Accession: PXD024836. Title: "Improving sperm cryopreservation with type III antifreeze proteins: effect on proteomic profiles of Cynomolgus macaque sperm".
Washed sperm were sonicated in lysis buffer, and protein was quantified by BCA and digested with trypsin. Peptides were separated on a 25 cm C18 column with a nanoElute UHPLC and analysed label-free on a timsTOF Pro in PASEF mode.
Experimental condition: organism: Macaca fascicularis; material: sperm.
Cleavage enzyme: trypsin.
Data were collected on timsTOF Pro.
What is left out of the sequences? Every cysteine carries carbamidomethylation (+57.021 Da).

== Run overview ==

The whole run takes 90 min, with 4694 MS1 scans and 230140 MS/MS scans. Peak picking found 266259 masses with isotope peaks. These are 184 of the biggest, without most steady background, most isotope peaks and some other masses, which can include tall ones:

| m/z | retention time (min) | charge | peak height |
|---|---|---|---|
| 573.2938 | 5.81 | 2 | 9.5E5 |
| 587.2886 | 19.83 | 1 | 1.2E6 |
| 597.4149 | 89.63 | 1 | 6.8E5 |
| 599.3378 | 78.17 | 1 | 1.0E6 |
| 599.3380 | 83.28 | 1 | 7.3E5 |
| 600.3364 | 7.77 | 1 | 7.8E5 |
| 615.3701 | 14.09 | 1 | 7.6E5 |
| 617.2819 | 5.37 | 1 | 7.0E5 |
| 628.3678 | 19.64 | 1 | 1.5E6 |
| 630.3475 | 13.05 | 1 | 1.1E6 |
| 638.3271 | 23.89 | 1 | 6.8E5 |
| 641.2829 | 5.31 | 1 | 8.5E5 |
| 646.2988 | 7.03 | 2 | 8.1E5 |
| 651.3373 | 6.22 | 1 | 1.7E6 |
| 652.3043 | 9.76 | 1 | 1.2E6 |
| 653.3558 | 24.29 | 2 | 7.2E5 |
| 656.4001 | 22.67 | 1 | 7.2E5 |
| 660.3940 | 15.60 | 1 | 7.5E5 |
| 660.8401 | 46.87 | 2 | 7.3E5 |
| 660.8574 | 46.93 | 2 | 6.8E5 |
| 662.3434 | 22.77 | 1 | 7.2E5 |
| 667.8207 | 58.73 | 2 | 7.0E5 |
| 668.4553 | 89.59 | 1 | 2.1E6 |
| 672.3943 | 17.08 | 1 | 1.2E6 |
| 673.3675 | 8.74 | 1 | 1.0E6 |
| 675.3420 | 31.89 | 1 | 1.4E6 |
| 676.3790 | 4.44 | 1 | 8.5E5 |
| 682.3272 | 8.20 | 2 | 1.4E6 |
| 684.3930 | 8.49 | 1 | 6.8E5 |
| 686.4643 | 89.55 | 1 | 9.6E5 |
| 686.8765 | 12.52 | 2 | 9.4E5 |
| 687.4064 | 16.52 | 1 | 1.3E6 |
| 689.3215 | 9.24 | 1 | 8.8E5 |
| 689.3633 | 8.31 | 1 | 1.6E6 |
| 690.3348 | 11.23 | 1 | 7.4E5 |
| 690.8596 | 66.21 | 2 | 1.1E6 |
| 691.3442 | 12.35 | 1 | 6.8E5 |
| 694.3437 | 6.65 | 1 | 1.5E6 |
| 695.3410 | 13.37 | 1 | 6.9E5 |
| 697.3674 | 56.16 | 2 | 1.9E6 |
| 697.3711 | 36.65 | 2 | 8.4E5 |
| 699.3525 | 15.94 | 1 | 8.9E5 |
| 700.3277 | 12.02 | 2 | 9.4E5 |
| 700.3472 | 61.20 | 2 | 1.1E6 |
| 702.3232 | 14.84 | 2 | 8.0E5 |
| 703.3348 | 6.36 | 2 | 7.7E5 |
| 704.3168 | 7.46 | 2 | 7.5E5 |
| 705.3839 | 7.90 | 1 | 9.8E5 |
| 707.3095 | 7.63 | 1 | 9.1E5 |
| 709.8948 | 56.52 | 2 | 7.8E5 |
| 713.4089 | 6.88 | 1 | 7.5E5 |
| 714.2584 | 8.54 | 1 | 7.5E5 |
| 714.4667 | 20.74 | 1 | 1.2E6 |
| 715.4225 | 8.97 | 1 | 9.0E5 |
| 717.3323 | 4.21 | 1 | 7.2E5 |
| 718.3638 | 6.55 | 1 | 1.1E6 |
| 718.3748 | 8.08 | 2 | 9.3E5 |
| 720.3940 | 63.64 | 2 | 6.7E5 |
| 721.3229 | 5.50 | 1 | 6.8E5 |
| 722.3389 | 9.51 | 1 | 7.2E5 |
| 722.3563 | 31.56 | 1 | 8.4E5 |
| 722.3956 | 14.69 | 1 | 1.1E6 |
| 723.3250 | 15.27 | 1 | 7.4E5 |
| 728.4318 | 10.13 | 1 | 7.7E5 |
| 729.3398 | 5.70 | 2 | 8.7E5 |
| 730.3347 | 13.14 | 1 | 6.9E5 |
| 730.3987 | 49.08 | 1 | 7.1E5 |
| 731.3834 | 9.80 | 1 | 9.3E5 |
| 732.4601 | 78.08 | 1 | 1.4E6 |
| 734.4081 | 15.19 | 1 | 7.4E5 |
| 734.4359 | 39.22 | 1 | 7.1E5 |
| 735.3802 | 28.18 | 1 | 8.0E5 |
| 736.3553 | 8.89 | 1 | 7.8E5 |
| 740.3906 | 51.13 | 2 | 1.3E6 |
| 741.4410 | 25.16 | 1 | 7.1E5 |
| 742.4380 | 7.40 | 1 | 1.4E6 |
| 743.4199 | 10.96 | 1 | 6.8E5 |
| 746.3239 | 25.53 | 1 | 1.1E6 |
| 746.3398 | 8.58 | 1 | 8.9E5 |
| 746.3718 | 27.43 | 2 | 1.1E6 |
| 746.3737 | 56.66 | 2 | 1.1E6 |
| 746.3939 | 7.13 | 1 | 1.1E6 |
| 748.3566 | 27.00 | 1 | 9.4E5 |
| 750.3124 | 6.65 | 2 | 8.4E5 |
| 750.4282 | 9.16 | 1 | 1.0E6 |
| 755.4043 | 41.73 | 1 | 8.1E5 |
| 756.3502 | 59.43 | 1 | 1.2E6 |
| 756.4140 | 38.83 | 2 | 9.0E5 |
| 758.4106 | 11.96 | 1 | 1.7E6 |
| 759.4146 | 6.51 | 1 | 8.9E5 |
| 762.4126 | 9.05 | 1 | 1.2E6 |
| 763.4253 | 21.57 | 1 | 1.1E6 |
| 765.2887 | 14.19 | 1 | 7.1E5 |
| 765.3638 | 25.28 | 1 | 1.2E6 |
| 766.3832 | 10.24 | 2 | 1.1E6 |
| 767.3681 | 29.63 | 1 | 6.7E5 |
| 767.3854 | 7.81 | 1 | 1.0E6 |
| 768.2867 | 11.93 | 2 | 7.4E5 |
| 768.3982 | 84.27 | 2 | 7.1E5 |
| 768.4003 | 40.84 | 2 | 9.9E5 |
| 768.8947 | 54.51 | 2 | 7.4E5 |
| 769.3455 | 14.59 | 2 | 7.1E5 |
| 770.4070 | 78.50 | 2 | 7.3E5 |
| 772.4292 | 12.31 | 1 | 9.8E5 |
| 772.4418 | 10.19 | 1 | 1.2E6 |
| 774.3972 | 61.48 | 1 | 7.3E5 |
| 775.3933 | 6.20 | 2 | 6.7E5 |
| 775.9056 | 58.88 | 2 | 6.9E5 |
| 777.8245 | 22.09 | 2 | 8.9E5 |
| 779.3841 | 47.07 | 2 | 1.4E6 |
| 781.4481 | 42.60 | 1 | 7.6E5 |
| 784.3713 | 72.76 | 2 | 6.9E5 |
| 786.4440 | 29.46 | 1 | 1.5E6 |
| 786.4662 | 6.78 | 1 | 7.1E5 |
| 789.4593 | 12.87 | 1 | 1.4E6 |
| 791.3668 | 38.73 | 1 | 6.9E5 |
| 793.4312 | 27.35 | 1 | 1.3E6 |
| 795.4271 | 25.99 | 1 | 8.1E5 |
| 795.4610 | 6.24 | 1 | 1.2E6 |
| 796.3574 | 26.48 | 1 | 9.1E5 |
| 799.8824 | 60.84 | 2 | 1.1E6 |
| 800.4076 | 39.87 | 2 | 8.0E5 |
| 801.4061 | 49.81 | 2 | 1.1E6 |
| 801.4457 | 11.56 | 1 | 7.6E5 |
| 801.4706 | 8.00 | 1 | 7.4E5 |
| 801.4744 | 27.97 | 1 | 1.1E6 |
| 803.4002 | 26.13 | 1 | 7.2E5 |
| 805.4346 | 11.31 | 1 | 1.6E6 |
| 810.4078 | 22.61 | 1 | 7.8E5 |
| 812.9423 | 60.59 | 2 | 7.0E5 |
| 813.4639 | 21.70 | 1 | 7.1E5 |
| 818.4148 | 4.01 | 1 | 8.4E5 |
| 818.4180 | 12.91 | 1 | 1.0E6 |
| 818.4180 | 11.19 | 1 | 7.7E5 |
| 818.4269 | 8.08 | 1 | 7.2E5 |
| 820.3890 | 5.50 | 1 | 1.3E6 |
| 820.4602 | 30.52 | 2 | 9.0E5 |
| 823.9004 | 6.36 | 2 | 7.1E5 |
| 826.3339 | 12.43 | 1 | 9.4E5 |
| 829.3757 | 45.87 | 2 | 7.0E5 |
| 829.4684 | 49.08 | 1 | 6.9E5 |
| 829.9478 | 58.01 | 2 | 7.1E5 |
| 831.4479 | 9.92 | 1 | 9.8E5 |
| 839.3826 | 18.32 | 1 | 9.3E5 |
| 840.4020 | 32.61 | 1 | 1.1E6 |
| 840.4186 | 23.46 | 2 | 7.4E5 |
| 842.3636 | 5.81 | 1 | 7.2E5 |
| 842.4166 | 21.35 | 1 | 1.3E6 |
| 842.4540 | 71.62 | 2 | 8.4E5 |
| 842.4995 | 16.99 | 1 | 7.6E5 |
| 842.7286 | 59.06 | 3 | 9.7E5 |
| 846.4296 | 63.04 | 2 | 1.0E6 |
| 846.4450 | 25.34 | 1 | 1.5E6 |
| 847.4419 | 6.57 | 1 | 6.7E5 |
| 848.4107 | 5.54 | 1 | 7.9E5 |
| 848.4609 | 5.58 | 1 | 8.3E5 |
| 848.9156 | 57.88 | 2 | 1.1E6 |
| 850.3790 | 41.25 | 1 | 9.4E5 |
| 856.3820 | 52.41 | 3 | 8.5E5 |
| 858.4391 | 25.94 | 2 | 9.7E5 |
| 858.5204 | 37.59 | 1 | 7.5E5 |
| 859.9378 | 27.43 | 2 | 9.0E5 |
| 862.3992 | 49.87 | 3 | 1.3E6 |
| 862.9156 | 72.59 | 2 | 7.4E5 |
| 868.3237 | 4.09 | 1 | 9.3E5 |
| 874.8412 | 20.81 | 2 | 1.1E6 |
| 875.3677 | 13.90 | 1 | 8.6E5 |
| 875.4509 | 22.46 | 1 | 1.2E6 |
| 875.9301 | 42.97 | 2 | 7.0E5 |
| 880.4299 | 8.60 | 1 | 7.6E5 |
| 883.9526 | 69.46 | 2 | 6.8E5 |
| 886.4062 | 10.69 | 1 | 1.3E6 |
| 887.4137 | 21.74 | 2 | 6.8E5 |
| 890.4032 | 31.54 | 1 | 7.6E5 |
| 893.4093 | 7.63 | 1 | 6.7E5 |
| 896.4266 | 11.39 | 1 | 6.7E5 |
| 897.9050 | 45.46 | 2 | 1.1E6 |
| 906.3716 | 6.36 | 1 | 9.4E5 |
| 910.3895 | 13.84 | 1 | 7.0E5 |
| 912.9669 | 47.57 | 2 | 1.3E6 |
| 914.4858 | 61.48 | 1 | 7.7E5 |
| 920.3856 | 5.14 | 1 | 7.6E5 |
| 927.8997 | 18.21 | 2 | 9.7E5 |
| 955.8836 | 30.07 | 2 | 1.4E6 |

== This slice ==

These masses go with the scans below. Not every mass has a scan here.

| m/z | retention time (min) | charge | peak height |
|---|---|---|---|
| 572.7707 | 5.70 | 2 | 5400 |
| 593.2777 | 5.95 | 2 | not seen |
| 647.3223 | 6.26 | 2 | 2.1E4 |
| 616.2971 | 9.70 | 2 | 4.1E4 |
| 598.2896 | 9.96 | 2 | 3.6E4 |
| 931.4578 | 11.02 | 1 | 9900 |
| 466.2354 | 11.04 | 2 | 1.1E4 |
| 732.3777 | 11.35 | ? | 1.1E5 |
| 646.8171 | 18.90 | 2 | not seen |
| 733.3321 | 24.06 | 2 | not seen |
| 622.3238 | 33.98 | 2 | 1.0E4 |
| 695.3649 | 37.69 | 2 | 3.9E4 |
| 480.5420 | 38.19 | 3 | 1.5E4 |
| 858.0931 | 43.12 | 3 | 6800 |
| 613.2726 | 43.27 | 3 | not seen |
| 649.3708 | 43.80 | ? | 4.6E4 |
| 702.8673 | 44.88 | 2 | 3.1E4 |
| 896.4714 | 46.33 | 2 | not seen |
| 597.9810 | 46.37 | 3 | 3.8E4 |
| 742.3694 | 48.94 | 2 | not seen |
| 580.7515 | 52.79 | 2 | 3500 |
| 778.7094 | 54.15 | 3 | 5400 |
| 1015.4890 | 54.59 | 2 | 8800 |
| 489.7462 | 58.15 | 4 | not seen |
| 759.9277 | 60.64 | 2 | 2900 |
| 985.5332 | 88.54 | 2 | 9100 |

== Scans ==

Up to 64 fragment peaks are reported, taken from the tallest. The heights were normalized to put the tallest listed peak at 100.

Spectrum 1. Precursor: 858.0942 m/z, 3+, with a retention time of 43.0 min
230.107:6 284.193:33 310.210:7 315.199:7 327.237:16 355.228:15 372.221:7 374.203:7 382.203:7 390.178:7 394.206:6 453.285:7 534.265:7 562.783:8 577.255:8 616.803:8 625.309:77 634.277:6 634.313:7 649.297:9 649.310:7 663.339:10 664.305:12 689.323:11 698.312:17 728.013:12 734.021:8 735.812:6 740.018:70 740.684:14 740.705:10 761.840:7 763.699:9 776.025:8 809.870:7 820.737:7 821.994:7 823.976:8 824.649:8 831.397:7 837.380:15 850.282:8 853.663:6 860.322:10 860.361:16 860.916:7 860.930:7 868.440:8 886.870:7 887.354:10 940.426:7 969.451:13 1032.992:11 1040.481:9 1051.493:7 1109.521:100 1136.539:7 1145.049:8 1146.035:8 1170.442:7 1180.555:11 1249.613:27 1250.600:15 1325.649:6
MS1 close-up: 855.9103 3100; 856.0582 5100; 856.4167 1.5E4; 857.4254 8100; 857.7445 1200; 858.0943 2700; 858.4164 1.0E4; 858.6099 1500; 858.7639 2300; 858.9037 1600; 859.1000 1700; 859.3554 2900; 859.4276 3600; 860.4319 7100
Peptide: VLAAPGPTDETTGIPTLTSTSYSHR (highly likely, 90%)
Peak identities: y5 (649.310), y7 (837.380), y9 (1051.493), y11 (1249.613), y11(2+) (625.309), y21(2+) (1109.521), y22(2+) (1145.049), y22(3+) (763.699), y23(2+) (1180.555), b3 (284.193), b4 (355.228), y11-NH3(2+) (616.803), y22-NH3(2+) (1136.539), a4 (327.237)

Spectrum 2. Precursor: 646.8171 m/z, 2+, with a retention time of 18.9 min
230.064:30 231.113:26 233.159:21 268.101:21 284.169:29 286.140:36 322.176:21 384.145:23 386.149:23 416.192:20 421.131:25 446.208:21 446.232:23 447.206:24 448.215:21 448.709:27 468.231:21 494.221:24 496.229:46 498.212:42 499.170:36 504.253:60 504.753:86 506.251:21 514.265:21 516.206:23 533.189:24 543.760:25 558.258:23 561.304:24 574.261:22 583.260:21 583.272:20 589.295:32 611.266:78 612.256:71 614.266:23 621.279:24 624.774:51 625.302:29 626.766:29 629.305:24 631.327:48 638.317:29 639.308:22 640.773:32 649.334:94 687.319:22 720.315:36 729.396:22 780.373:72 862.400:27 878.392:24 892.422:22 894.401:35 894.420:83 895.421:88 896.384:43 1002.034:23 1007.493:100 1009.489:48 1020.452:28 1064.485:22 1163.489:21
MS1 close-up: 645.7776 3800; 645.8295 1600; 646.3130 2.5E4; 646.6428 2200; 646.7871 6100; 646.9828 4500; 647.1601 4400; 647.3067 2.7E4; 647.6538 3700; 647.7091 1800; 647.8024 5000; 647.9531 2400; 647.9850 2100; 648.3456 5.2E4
Peptide: DGIINMHDLHK (almost certain, 99%)
Peak identities: y2 (284.169), y5 (649.334), y6 (780.373), y7 (894.420), y8 (1007.493), y8(2+) (504.253), y10(2+) (589.295), b3 (286.140), b8 (896.384), b9 (1009.489), y5-H2O (631.327), b8-H2O (878.392), b9-H2O(2+) (496.229), parent-NH3(2+) (638.317), y7 iso1 (895.421)

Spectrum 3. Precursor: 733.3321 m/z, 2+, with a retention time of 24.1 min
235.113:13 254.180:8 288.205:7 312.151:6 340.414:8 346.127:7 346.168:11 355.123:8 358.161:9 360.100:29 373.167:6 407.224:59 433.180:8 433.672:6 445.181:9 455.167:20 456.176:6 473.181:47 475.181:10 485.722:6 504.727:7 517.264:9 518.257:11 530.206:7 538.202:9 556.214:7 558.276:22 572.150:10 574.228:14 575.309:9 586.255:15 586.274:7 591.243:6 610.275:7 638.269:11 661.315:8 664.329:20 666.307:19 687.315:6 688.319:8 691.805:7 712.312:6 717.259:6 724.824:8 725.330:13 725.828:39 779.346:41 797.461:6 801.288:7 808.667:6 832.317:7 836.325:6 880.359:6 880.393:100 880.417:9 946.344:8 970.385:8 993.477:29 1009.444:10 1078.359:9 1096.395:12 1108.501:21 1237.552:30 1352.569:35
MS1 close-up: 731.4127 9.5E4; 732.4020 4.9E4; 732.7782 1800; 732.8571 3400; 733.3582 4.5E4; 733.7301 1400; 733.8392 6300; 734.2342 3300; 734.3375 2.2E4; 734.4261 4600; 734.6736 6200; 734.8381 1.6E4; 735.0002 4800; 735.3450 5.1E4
Peptide: IDEDITDEQPYK (almost certain, 99%)
Peak identities: y3 (407.224), y5 (664.329), y6 (779.346), y7 (880.393), y8 (993.477), y9 (1108.501), y10 (1237.552), y11 (1352.569), b3 (358.161), b4 (473.181), b5 (586.274), b6 (687.315), y4-NH3 (518.257), y10-H2O(2+) (610.275), b4-H2O (455.167), parent-NH3(2+) (724.824), internal-DED (360.100), parent-NH3(2+) iso1 (725.330)

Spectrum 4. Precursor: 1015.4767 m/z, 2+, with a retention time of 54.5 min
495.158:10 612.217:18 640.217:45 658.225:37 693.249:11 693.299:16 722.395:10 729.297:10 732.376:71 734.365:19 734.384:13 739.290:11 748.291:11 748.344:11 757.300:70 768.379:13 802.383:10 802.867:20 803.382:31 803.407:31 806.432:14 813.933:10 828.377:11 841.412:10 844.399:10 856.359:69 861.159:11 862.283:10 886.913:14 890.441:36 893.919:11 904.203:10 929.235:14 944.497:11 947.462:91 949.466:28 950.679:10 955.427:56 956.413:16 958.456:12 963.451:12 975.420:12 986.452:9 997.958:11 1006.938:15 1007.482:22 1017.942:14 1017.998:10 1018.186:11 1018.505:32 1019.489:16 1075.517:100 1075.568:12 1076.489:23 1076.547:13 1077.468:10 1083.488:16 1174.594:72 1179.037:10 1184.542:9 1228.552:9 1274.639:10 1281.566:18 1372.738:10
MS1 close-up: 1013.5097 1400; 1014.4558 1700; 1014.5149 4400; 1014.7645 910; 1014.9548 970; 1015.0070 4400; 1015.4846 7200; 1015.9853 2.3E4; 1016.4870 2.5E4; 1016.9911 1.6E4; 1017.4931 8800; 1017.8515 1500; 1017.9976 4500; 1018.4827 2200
Peptide: DEYSYVVVGAGSAGCVLAGR (highly likely, 90%)
Peak identities: y7 (732.376), y8 (803.407), y9 (890.441), y10 (947.462), y11 (1018.505), y12 (1075.517), y13 (1174.594), y15 (1372.738), b4 (495.158), b5 (658.225), b6 (757.300), b7 (856.359), b8 (955.427), b10 (1083.488), y19-NH3(2+) (949.466), b5-H2O (640.217), b6-H2O (739.290), a6 (729.297)

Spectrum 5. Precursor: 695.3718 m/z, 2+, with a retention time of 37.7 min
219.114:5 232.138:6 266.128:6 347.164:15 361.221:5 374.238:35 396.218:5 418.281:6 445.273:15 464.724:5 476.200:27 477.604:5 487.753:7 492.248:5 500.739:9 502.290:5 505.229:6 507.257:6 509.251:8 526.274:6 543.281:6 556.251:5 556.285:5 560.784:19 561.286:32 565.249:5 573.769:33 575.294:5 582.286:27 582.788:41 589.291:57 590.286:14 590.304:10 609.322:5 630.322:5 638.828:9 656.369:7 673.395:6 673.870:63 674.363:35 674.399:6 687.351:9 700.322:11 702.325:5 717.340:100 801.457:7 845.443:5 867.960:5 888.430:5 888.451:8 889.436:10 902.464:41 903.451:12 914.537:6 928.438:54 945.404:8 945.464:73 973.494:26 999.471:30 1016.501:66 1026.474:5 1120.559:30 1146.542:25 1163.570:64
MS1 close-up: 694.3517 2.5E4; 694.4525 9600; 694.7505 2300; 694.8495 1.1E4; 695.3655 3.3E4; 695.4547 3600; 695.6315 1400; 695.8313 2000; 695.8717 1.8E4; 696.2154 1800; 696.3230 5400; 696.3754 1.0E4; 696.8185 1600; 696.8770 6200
Peptide: LIFAVEQLEDGR (highly likely, 90%)
Peak identities: y2 (232.138), y3 (347.164), y4 (476.200), y5 (589.291), y6 (717.340), y8 (945.464), y9 (1016.501), y10 (1163.570), y10(2+) (582.286), y11(2+) (638.828), b3 (374.238), b4 (445.273), b6 (673.395), b7 (801.457), b8 (914.537), y6-NH3 (700.322), y8-NH3 (928.438), y8-NH3(2+) (464.724), y9-NH3 (999.471), y10-NH3 (1146.542), y10-NH3(2+) (573.769), y11-NH3(2+) (630.322), internal-FA (219.114)

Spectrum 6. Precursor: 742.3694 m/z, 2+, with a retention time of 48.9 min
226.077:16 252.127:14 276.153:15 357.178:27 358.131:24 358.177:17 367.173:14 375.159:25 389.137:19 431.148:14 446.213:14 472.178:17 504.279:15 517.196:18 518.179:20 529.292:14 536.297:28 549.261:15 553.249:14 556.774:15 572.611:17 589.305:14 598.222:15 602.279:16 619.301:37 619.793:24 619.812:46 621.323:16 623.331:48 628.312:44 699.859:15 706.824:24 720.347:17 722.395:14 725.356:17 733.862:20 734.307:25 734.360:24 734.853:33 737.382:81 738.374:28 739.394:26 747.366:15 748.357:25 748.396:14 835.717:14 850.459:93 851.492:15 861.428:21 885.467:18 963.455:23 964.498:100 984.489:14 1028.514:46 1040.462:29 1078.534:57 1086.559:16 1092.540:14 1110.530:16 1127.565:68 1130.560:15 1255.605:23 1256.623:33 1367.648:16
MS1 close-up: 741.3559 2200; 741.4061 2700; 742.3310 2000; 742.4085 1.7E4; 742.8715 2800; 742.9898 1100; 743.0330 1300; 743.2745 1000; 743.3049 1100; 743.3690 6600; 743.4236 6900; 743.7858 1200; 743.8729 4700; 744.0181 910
Peptide: VEQYNLNSLFEK (almost certain, 99%)
Peak identities: y2 (276.153), y4 (536.297), y5 (623.331), y6 (737.382), y7 (850.459), y8 (964.498), y9 (1127.565), y10 (1255.605), y10(2+) (628.312), b3 (357.178), b6 (747.366), y6-NH3 (720.347), y9-NH3 (1110.530), y10-H2O(2+) (619.301), y10-NH3(2+) (619.812), y11-NH3 (1367.648), parent-NH3(2+) (733.862), parent-NH3(2+) iso1 (734.360)

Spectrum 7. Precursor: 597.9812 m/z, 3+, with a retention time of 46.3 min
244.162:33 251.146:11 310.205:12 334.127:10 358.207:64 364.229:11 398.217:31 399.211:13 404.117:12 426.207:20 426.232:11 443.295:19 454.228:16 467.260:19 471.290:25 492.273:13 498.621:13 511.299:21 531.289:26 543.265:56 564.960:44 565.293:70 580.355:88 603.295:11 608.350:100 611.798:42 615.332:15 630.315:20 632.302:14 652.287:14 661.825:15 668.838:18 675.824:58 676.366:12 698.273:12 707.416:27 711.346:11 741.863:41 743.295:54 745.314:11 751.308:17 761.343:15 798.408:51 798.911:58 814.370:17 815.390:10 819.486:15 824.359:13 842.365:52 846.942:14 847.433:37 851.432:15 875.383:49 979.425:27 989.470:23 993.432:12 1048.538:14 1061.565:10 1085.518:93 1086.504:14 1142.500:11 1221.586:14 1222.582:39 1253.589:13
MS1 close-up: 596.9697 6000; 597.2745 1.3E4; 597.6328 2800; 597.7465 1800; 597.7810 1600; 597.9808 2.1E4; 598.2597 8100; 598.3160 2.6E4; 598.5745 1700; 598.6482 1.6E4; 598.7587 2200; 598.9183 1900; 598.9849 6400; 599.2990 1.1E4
Peptide: VPLFLHPLNECEVPK (almost certain, 99%)
Peak identities: y2 (244.162), y5 (632.302), y6 (761.343), y7 (875.383), y9 (1085.518), y9(2+) (543.265), y10 (1222.582), y10(2+) (611.798), y12(2+) (741.863), y13(2+) (798.408), y14(2+) (846.942), y14(3+) (564.960), b3 (310.205), b6 (707.416), internal-PLF (358.207), internal-FLH (398.217), internal-NEC (404.117), internal-PLNE (454.228), internal-PLFL (471.290), internal-LFLH (511.299), internal-PLFLH (608.350), internal-PLNECE (743.295), y14(3+) iso1 (565.293), y13(2+) iso1 (798.911)

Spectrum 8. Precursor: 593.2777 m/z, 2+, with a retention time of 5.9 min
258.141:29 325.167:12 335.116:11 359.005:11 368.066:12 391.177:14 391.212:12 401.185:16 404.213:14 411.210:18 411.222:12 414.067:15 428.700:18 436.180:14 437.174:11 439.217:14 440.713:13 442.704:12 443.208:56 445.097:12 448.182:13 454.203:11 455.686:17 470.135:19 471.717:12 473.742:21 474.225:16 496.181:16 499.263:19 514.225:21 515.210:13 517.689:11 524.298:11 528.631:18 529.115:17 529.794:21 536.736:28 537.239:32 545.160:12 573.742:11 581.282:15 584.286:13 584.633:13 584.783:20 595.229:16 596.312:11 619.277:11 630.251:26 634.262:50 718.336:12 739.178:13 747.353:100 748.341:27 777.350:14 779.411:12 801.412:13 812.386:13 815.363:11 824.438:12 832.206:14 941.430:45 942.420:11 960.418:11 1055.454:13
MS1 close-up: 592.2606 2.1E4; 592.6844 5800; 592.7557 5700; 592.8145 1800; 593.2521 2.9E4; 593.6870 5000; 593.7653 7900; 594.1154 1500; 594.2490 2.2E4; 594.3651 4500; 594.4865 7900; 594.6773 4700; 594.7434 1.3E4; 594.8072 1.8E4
Peptide: LMGHLCGNQR (almost certain, 99%)
Peak identities: y5 (634.262), y6 (747.353), y7(2+) (442.704), y8 (941.430), y9(2+) (536.736), b4 (439.217), y9-NH3 (1055.454), a4 (411.210), parent-H2O(2+) (584.286), y9(2+) iso1 (537.239)

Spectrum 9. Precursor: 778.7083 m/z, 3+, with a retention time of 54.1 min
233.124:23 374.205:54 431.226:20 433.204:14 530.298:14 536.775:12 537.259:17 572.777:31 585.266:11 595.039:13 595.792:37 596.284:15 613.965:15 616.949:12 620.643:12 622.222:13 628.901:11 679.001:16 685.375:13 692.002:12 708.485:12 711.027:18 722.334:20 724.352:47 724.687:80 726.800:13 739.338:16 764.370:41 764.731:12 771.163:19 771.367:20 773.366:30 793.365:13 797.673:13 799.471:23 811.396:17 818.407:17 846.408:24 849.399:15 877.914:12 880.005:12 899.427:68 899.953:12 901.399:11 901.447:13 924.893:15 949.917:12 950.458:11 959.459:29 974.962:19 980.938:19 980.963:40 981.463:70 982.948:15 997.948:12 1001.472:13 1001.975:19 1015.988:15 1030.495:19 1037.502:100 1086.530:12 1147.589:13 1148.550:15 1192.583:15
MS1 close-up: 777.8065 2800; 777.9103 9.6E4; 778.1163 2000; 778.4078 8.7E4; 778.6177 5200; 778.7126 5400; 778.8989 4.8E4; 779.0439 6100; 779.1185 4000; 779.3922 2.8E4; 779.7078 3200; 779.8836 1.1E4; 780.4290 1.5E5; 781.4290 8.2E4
Peptide: YPIYGVQWHPEK(+43.01)APYEWK (less likely, 20%); YPIYGVQWHPEKAPYEWK(+43.01) (less likely, 10%)
Localization is not certain.
Peak identities, taking the likeliest candidate: y5 (722.334), y9(2+) (595.792), y14(2+) (899.427), y15(2+) (980.963), y16(2+) (1037.502), y16(3+) (692.002), y17(3+) (724.352), b3 (374.205), b4 (537.259), b9(2+) (572.777), b12(2+) (771.367), b16(2+) (1001.472), b14-H2O(2+) (846.408), a2 (233.124), internal-PIYG (431.226), y17(3+) iso1 (724.687), y15(2+) iso1 (981.463), b16(2+) iso1 (1001.975)

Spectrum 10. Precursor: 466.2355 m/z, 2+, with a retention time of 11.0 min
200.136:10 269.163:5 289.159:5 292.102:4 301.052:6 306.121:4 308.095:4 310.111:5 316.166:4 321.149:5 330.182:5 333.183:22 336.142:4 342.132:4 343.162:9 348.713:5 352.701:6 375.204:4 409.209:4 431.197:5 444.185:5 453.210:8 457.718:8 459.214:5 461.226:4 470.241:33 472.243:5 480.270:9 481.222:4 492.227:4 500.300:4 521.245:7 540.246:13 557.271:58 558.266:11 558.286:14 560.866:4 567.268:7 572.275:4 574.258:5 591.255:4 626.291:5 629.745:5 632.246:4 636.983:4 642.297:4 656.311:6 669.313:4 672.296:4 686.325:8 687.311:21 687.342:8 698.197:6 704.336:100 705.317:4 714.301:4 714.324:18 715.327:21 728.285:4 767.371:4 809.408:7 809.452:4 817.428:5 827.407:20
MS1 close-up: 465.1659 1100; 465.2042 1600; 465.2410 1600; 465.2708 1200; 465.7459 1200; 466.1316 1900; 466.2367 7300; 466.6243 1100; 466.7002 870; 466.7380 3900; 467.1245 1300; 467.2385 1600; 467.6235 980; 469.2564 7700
Peptide: NLFSHGTR (almost certain, 99%)
Peak identities: y3 (333.183), y4 (470.241), y5 (557.271), y6 (704.336), y7 (817.428), y7(2+) (409.209), b3 (375.204), b6 (656.311), y4-NH3 (453.210), y5-NH3 (540.246), y6-H2O (686.325), y6-NH3 (687.311), a2 (200.136), parent-NH3(2+) (457.718)

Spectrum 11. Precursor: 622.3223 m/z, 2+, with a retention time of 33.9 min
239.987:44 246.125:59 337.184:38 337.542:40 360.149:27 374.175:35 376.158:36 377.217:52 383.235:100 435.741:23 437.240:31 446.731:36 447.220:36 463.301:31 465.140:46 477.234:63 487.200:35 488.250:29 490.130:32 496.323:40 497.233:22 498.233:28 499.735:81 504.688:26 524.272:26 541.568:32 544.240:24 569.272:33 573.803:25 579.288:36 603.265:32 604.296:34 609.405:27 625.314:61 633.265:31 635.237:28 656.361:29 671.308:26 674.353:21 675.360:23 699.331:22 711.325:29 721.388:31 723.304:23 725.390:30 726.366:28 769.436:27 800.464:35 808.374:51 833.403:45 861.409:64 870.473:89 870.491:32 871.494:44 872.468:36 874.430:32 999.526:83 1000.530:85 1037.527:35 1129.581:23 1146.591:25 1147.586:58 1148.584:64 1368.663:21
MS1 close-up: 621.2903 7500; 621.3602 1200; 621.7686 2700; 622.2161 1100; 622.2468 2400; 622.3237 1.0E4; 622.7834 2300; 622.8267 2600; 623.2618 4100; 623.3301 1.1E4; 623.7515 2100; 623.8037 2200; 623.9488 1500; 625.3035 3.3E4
Peptide: PFETCLLHVK (almost certain, 99%)
Peak identities: y3 (383.235), y4 (496.323), y5 (609.405), y6 (769.436), y7 (870.491), y7(2+) (435.741), y8 (999.526), y9 (1146.591), y9(2+) (573.803), b3 (374.175), b5 (635.237), b7 (861.409), b8(2+) (499.735), y9-NH3 (1129.581), internal-LLHV (463.301), internal-TCLL (488.250), y8 iso1 (1000.530)

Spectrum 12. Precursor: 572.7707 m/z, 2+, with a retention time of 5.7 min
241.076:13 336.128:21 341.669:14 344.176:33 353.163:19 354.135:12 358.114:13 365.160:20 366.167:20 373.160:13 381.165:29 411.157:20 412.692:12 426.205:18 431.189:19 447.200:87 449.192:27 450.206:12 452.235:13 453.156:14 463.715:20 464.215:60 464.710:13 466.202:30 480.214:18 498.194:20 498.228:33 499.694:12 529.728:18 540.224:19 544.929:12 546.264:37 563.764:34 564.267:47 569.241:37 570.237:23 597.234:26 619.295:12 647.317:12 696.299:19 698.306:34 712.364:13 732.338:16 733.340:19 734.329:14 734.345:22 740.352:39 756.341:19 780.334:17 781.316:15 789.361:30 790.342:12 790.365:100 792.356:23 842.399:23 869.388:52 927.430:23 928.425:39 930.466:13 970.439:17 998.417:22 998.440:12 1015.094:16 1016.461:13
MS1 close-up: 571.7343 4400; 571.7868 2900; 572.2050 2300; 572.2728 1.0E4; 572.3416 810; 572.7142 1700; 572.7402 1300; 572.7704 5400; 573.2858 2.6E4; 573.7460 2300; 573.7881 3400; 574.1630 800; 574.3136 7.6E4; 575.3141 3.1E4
Peptide: ERPDLEEEK (highly likely, 95%)
Peak identities: y5 (647.317), b4 (498.228), b6 (740.352), b7 (869.388), b8 (998.440), y6-NH3(2+) (373.160), b4-H2O (480.214), b7-H2O(2+) (426.205), a8 (970.439), parent-H2O(2+) (563.764), parent-NH3(2+) (564.267)

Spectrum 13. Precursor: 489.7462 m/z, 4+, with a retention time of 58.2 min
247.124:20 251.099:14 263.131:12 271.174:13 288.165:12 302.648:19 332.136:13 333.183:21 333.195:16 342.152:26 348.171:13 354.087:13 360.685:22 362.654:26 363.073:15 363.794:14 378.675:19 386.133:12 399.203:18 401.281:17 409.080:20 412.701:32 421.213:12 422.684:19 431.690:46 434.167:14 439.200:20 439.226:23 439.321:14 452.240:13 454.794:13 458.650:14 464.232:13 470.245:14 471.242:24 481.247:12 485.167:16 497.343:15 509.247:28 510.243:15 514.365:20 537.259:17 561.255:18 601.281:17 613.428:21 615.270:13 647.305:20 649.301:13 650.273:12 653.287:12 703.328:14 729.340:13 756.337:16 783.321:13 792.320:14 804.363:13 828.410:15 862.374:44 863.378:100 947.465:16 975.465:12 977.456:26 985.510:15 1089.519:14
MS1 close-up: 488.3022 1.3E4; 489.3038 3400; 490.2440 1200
Peptide: (-17.03)-QFLHHTDIIPGIMHWK (highly likely, 90%)
Peak identities: y2 (333.195), y3 (470.245), y4 (601.281), b4 (509.247), b7 (862.374), b7(2+) (431.690), b8 (975.465), b6-H2O (729.340), b7-H2O(2+) (422.684), a4 (481.247), a8 (947.465)

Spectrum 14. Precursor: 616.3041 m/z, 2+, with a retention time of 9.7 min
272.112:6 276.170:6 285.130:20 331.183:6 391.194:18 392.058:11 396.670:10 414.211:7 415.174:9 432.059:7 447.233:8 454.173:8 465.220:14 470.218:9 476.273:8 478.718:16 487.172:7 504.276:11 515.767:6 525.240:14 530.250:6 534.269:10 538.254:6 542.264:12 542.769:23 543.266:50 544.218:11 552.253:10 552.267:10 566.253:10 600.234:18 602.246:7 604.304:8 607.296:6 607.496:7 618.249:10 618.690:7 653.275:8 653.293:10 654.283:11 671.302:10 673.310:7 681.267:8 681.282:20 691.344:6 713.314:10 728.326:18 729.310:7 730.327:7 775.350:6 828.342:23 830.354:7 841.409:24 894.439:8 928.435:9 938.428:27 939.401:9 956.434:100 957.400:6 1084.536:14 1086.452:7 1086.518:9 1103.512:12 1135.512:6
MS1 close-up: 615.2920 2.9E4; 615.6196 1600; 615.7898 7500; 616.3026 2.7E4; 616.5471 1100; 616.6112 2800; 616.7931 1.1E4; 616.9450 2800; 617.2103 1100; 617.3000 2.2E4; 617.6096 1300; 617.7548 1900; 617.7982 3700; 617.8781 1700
Peptide: unassigned

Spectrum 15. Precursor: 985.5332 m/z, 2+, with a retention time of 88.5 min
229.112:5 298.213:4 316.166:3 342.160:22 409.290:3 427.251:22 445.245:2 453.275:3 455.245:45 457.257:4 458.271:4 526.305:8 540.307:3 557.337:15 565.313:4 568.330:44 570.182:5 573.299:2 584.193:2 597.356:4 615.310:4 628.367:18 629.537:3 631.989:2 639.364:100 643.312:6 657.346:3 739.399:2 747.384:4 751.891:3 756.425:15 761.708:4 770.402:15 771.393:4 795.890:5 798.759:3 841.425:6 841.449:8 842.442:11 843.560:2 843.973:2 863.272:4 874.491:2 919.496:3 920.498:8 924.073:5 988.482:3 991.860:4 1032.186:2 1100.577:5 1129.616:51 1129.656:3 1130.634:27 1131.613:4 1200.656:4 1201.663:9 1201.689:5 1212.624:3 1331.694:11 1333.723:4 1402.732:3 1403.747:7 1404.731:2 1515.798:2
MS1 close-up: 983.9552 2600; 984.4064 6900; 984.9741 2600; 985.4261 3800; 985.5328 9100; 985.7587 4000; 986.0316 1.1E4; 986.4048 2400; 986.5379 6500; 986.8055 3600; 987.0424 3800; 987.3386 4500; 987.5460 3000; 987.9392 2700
Peptide: (+42.01)-ALDILAMAPLYQAPAITR (almost certain, 99%)
Peak identities: y5 (557.337), y6 (628.367), y7 (756.425), y8 (919.496), y10 (1129.616), y10(2+) (565.313), y11 (1200.656), y12 (1331.694), y13 (1402.732), y14 (1515.798), b3 (342.160), b4 (455.245), b5 (568.330), b6 (639.364), b7 (770.402), b8 (841.449), y5-NH3 (540.307), y7-NH3 (739.399), y12-H2O(2+) (657.346), a4 (427.251), internal-LAM (316.166), internal-PLYQA (573.299)

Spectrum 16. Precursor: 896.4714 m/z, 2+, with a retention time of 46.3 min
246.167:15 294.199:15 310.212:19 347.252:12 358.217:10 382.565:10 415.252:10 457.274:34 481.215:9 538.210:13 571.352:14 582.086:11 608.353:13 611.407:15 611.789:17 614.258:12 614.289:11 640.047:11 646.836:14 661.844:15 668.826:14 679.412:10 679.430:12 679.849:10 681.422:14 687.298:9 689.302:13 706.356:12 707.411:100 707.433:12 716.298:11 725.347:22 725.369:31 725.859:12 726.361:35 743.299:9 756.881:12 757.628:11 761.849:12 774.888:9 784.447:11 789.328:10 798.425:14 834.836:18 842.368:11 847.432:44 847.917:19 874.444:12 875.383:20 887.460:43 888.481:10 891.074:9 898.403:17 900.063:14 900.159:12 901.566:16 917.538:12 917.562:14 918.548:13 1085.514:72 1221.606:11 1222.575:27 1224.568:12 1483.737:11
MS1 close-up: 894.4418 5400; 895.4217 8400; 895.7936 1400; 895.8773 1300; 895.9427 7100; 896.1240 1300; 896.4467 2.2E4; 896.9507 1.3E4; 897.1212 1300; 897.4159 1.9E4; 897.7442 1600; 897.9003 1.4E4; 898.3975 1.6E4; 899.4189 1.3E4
Same neutral mass as scan 7, at another charge and at about the same time. Shared peaks include scan 7's b3, b6, y7, y9, y10, y10(2+) and y13(2+).
Peptide: VPLFLHPLNECEVPK (almost certain, 99%)
Peak identities: y7 (875.383), y9 (1085.514), y10 (1222.575), y10(2+) (611.789), y13(2+) (798.425), b3 (310.212), b4 (457.274), b6 (707.433), b8 (917.562), b12(2+) (725.369), b13(2+) (774.888), y5-H2O (614.289), parent-H2O(2+) (887.460), internal-PLFLH (608.353), internal-PLNEC (614.258), internal-PLNECE (743.299)

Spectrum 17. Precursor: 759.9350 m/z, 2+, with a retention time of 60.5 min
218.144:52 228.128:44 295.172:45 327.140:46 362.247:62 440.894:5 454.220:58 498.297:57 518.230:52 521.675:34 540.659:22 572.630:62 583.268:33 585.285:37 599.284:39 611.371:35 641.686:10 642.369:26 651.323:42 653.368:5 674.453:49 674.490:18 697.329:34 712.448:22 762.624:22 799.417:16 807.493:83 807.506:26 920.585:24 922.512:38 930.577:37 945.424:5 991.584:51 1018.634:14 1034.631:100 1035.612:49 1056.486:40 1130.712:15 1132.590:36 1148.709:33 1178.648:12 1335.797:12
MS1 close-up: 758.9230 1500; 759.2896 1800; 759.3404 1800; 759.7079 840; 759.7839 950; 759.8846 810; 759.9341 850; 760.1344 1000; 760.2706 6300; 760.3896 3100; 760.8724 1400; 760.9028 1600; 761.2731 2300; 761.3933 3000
Peptide: GQWINLPVLHLTK (highly likely, 90%)
Peak identities: y4 (498.297), y5 (611.371), y7 (807.506), y8 (920.585), y9 (1034.631), b5 (599.284), y10-NH3 (1130.712)

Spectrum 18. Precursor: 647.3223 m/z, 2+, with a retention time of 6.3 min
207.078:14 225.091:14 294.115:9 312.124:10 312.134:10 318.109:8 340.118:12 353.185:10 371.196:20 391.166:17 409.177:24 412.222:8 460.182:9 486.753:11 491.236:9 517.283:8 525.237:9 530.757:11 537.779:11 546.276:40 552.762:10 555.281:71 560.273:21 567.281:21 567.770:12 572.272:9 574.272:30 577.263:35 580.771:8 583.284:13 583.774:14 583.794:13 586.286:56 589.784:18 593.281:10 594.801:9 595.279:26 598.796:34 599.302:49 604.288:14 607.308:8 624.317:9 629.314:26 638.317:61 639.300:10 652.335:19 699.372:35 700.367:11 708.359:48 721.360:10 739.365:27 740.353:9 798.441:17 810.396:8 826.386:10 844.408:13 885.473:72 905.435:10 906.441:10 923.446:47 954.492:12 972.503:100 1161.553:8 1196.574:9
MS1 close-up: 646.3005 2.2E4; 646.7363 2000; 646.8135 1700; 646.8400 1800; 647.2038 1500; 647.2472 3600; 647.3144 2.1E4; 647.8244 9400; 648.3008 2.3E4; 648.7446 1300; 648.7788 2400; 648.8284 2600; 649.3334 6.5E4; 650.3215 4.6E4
Peptide: PSHSSVISQHSK (almost certain, 99%)
Peak identities: y3 (371.196), y5 (586.286), y6 (699.372), y7 (798.441), y8 (885.473), y9 (972.503), y9(2+) (486.753), y10(2+) (555.281), y11 (1196.574), y11(2+) (598.796), b4 (409.177), b6 (595.279), b7 (708.359), b9 (923.446), b10(2+) (530.757), b11(2+) (574.272), y3-H2O (353.185), y9-H2O (954.492), y10-H2O(2+) (546.276), y11-H2O(2+) (589.784), b4-H2O (391.166), b6-H2O (577.263), b9-H2O (905.435), a6 (567.281), parent-H2O(2+) (638.317), internal-SHS-H2O (294.115), internal-SHS (312.124), y11(2+) iso1 (599.302), b9-H2O iso1 (906.441)

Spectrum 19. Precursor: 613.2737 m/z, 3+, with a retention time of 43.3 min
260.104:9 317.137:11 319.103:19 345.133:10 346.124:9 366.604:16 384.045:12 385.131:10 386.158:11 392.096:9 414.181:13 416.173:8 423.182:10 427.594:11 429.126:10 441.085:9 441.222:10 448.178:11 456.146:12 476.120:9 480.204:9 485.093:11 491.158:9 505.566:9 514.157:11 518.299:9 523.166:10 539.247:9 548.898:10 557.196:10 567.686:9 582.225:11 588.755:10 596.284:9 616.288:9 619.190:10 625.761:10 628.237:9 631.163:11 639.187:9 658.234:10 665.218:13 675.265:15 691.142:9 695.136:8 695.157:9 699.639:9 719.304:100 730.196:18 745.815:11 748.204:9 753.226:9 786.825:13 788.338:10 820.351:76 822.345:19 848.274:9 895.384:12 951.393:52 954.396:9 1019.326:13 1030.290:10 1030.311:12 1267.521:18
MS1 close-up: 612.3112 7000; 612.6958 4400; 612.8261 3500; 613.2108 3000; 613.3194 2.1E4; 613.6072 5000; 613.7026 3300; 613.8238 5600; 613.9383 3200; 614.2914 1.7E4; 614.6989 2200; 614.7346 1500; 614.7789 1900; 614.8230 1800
Peptide: ITENIGCVMTGMT(-18.01)ADSR (less likely, 15%); ITENIGCVMTGMTADS(-18.01)R (less likely, 10%); ITENIGCVMTGMTAD(-18.01)SR (less likely, 10%)
Localization is not certain.
Peak identities, taking the likeliest candidate: y7 (719.304), y8 (820.351), y9 (951.393), y12 (1267.521), y12-NH3(2+) (625.761)

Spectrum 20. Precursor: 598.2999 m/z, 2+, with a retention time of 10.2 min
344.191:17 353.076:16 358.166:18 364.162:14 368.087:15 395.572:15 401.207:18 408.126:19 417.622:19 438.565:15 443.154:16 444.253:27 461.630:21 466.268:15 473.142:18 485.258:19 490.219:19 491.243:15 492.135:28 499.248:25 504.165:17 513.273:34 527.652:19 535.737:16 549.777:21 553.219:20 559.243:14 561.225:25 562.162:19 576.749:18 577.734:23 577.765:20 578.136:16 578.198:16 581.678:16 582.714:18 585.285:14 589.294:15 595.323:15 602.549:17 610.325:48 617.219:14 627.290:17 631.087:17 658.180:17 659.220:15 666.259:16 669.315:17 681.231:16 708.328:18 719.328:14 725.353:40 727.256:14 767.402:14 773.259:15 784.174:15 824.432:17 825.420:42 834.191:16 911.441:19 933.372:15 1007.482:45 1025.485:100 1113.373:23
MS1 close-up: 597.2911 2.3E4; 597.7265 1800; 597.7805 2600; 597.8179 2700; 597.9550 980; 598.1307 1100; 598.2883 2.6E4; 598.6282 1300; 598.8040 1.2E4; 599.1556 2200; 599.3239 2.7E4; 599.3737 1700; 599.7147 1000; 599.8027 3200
Peptide: GIGGSVDSGPPPR (almost certain, 99%)
Peak identities: y4 (466.268), y6 (610.325), y7 (725.353), y8 (824.432), y9 (911.441), y11 (1025.485), y7-NH3 (708.328), y11-H2O (1007.482), parent-H2O(2+) (589.294)

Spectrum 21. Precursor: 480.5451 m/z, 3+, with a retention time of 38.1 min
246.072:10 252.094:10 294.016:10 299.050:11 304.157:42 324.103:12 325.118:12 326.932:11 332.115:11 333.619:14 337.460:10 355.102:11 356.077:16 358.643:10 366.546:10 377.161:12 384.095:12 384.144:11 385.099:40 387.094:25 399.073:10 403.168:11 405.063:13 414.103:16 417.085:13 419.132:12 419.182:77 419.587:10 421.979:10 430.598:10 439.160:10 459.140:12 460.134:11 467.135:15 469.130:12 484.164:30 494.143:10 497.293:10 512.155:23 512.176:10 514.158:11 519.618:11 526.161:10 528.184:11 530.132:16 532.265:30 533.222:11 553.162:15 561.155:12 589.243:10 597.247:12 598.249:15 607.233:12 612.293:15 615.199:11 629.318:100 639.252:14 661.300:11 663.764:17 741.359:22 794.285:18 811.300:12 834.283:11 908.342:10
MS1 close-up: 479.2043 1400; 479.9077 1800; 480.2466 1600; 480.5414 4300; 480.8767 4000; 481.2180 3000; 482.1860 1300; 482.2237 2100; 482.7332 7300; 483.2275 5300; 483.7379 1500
Peptide: no confident match

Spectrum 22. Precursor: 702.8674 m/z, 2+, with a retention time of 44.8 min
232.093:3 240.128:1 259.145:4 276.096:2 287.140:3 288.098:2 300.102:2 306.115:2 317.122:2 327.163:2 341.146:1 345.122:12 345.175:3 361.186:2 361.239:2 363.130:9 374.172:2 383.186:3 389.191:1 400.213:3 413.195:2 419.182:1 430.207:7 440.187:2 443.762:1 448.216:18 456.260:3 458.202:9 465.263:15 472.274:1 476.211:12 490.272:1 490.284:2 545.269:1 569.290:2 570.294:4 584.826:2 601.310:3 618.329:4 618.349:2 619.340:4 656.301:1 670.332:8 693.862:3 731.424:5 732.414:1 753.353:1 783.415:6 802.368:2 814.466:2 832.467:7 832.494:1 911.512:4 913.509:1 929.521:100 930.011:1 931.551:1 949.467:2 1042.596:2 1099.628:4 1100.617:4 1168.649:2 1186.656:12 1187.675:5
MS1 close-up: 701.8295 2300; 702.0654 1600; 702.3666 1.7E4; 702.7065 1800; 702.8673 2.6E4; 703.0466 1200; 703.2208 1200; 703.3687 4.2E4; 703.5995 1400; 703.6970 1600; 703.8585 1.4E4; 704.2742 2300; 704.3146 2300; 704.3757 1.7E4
Peptide: SMSGLPTLQETLK (almost certain, 99%)
Peak identities: y3 (361.239), y4 (490.284), y5 (618.349), y6 (731.424), y7 (832.467), y8 (929.521), y8(2+) (465.263), y9 (1042.596), y10 (1099.628), y11 (1186.656), b3 (306.115), b4 (363.130), b5 (476.211), y4-H2O (472.274), y5-NH3 (601.310), y7-H2O (814.466), y8-H2O (911.512), y8-H2O(2+) (456.260), y11-H2O (1168.649), y11-H2O(2+) (584.826), b3-H2O (288.098), b4-H2O (345.122), b5-H2O (458.202), b7-H2O (656.301), a5 (448.216), parent-H2O(2+) (693.862), internal-MSG (276.096), internal-PTLQE (569.290), internal-PTLQET (670.332)

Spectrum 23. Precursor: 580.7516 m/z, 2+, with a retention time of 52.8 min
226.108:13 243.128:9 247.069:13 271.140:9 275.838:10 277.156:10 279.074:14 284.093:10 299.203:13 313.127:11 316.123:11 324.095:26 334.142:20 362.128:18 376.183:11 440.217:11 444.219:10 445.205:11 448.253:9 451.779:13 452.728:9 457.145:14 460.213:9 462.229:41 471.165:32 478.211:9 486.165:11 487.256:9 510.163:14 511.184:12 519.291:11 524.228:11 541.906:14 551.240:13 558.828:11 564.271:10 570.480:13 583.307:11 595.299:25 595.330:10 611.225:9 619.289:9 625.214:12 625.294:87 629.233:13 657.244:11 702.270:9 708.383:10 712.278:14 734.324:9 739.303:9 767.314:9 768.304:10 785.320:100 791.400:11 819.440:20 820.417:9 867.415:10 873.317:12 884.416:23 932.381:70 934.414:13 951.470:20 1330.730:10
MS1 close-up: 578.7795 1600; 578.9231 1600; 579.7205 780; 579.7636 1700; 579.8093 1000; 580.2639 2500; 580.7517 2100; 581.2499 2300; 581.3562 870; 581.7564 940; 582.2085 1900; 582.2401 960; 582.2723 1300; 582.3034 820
Peptide: DLFCYWEK (almost certain, 98%)
Peak identities: y3 (462.229), y4 (625.294), y5 (785.320), y6 (932.381), b3 (376.183), y3-H2O (444.219), y3-NH3 (445.205), y5-H2O (767.314), internal-FCY (471.165), internal-FCYW (657.244)

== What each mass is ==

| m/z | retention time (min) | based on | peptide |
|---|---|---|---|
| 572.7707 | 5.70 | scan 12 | ERPDLEEEK |
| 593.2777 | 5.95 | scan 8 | LMGHLCGNQR |
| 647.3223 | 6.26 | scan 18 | PSHSSVISQHSK |
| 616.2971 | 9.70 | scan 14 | no label |
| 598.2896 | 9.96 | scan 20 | GIGGSVDSGPPPR |
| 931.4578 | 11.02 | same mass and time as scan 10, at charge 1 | NLFSHGTR |
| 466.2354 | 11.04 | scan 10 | NLFSHGTR |
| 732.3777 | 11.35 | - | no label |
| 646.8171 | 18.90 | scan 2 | DGIINMHDLHK |
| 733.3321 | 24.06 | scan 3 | IDEDITDEQPYK |
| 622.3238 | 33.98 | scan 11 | PFETCLLHVK |
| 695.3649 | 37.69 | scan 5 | LIFAVEQLEDGR |
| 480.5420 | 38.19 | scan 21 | no label |
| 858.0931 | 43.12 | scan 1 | VLAAPGPTDETTGIPTLTSTSYSHR |
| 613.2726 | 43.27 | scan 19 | ITENIGCVMTGMT(-18.01)ADSR (only a guess) |
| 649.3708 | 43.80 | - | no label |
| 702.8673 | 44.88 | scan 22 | SMSGLPTLQETLK |
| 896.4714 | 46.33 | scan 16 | VPLFLHPLNECEVPK |
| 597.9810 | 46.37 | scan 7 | VPLFLHPLNECEVPK |
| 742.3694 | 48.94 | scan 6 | VEQYNLNSLFEK |
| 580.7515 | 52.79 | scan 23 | DLFCYWEK |
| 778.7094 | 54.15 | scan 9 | YPIYGVQWHPEK(+43.01)APYEWK (only a guess) |
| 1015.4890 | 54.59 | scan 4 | DEYSYVVVGAGSAGCVLAGR |
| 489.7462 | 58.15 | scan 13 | (-17.03)-QFLHHTDIIPGIMHWK |
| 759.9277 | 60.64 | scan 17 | GQWINLPVLHLTK |
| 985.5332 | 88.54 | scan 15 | (+42.01)-ALDILAMAPLYQAPAITR |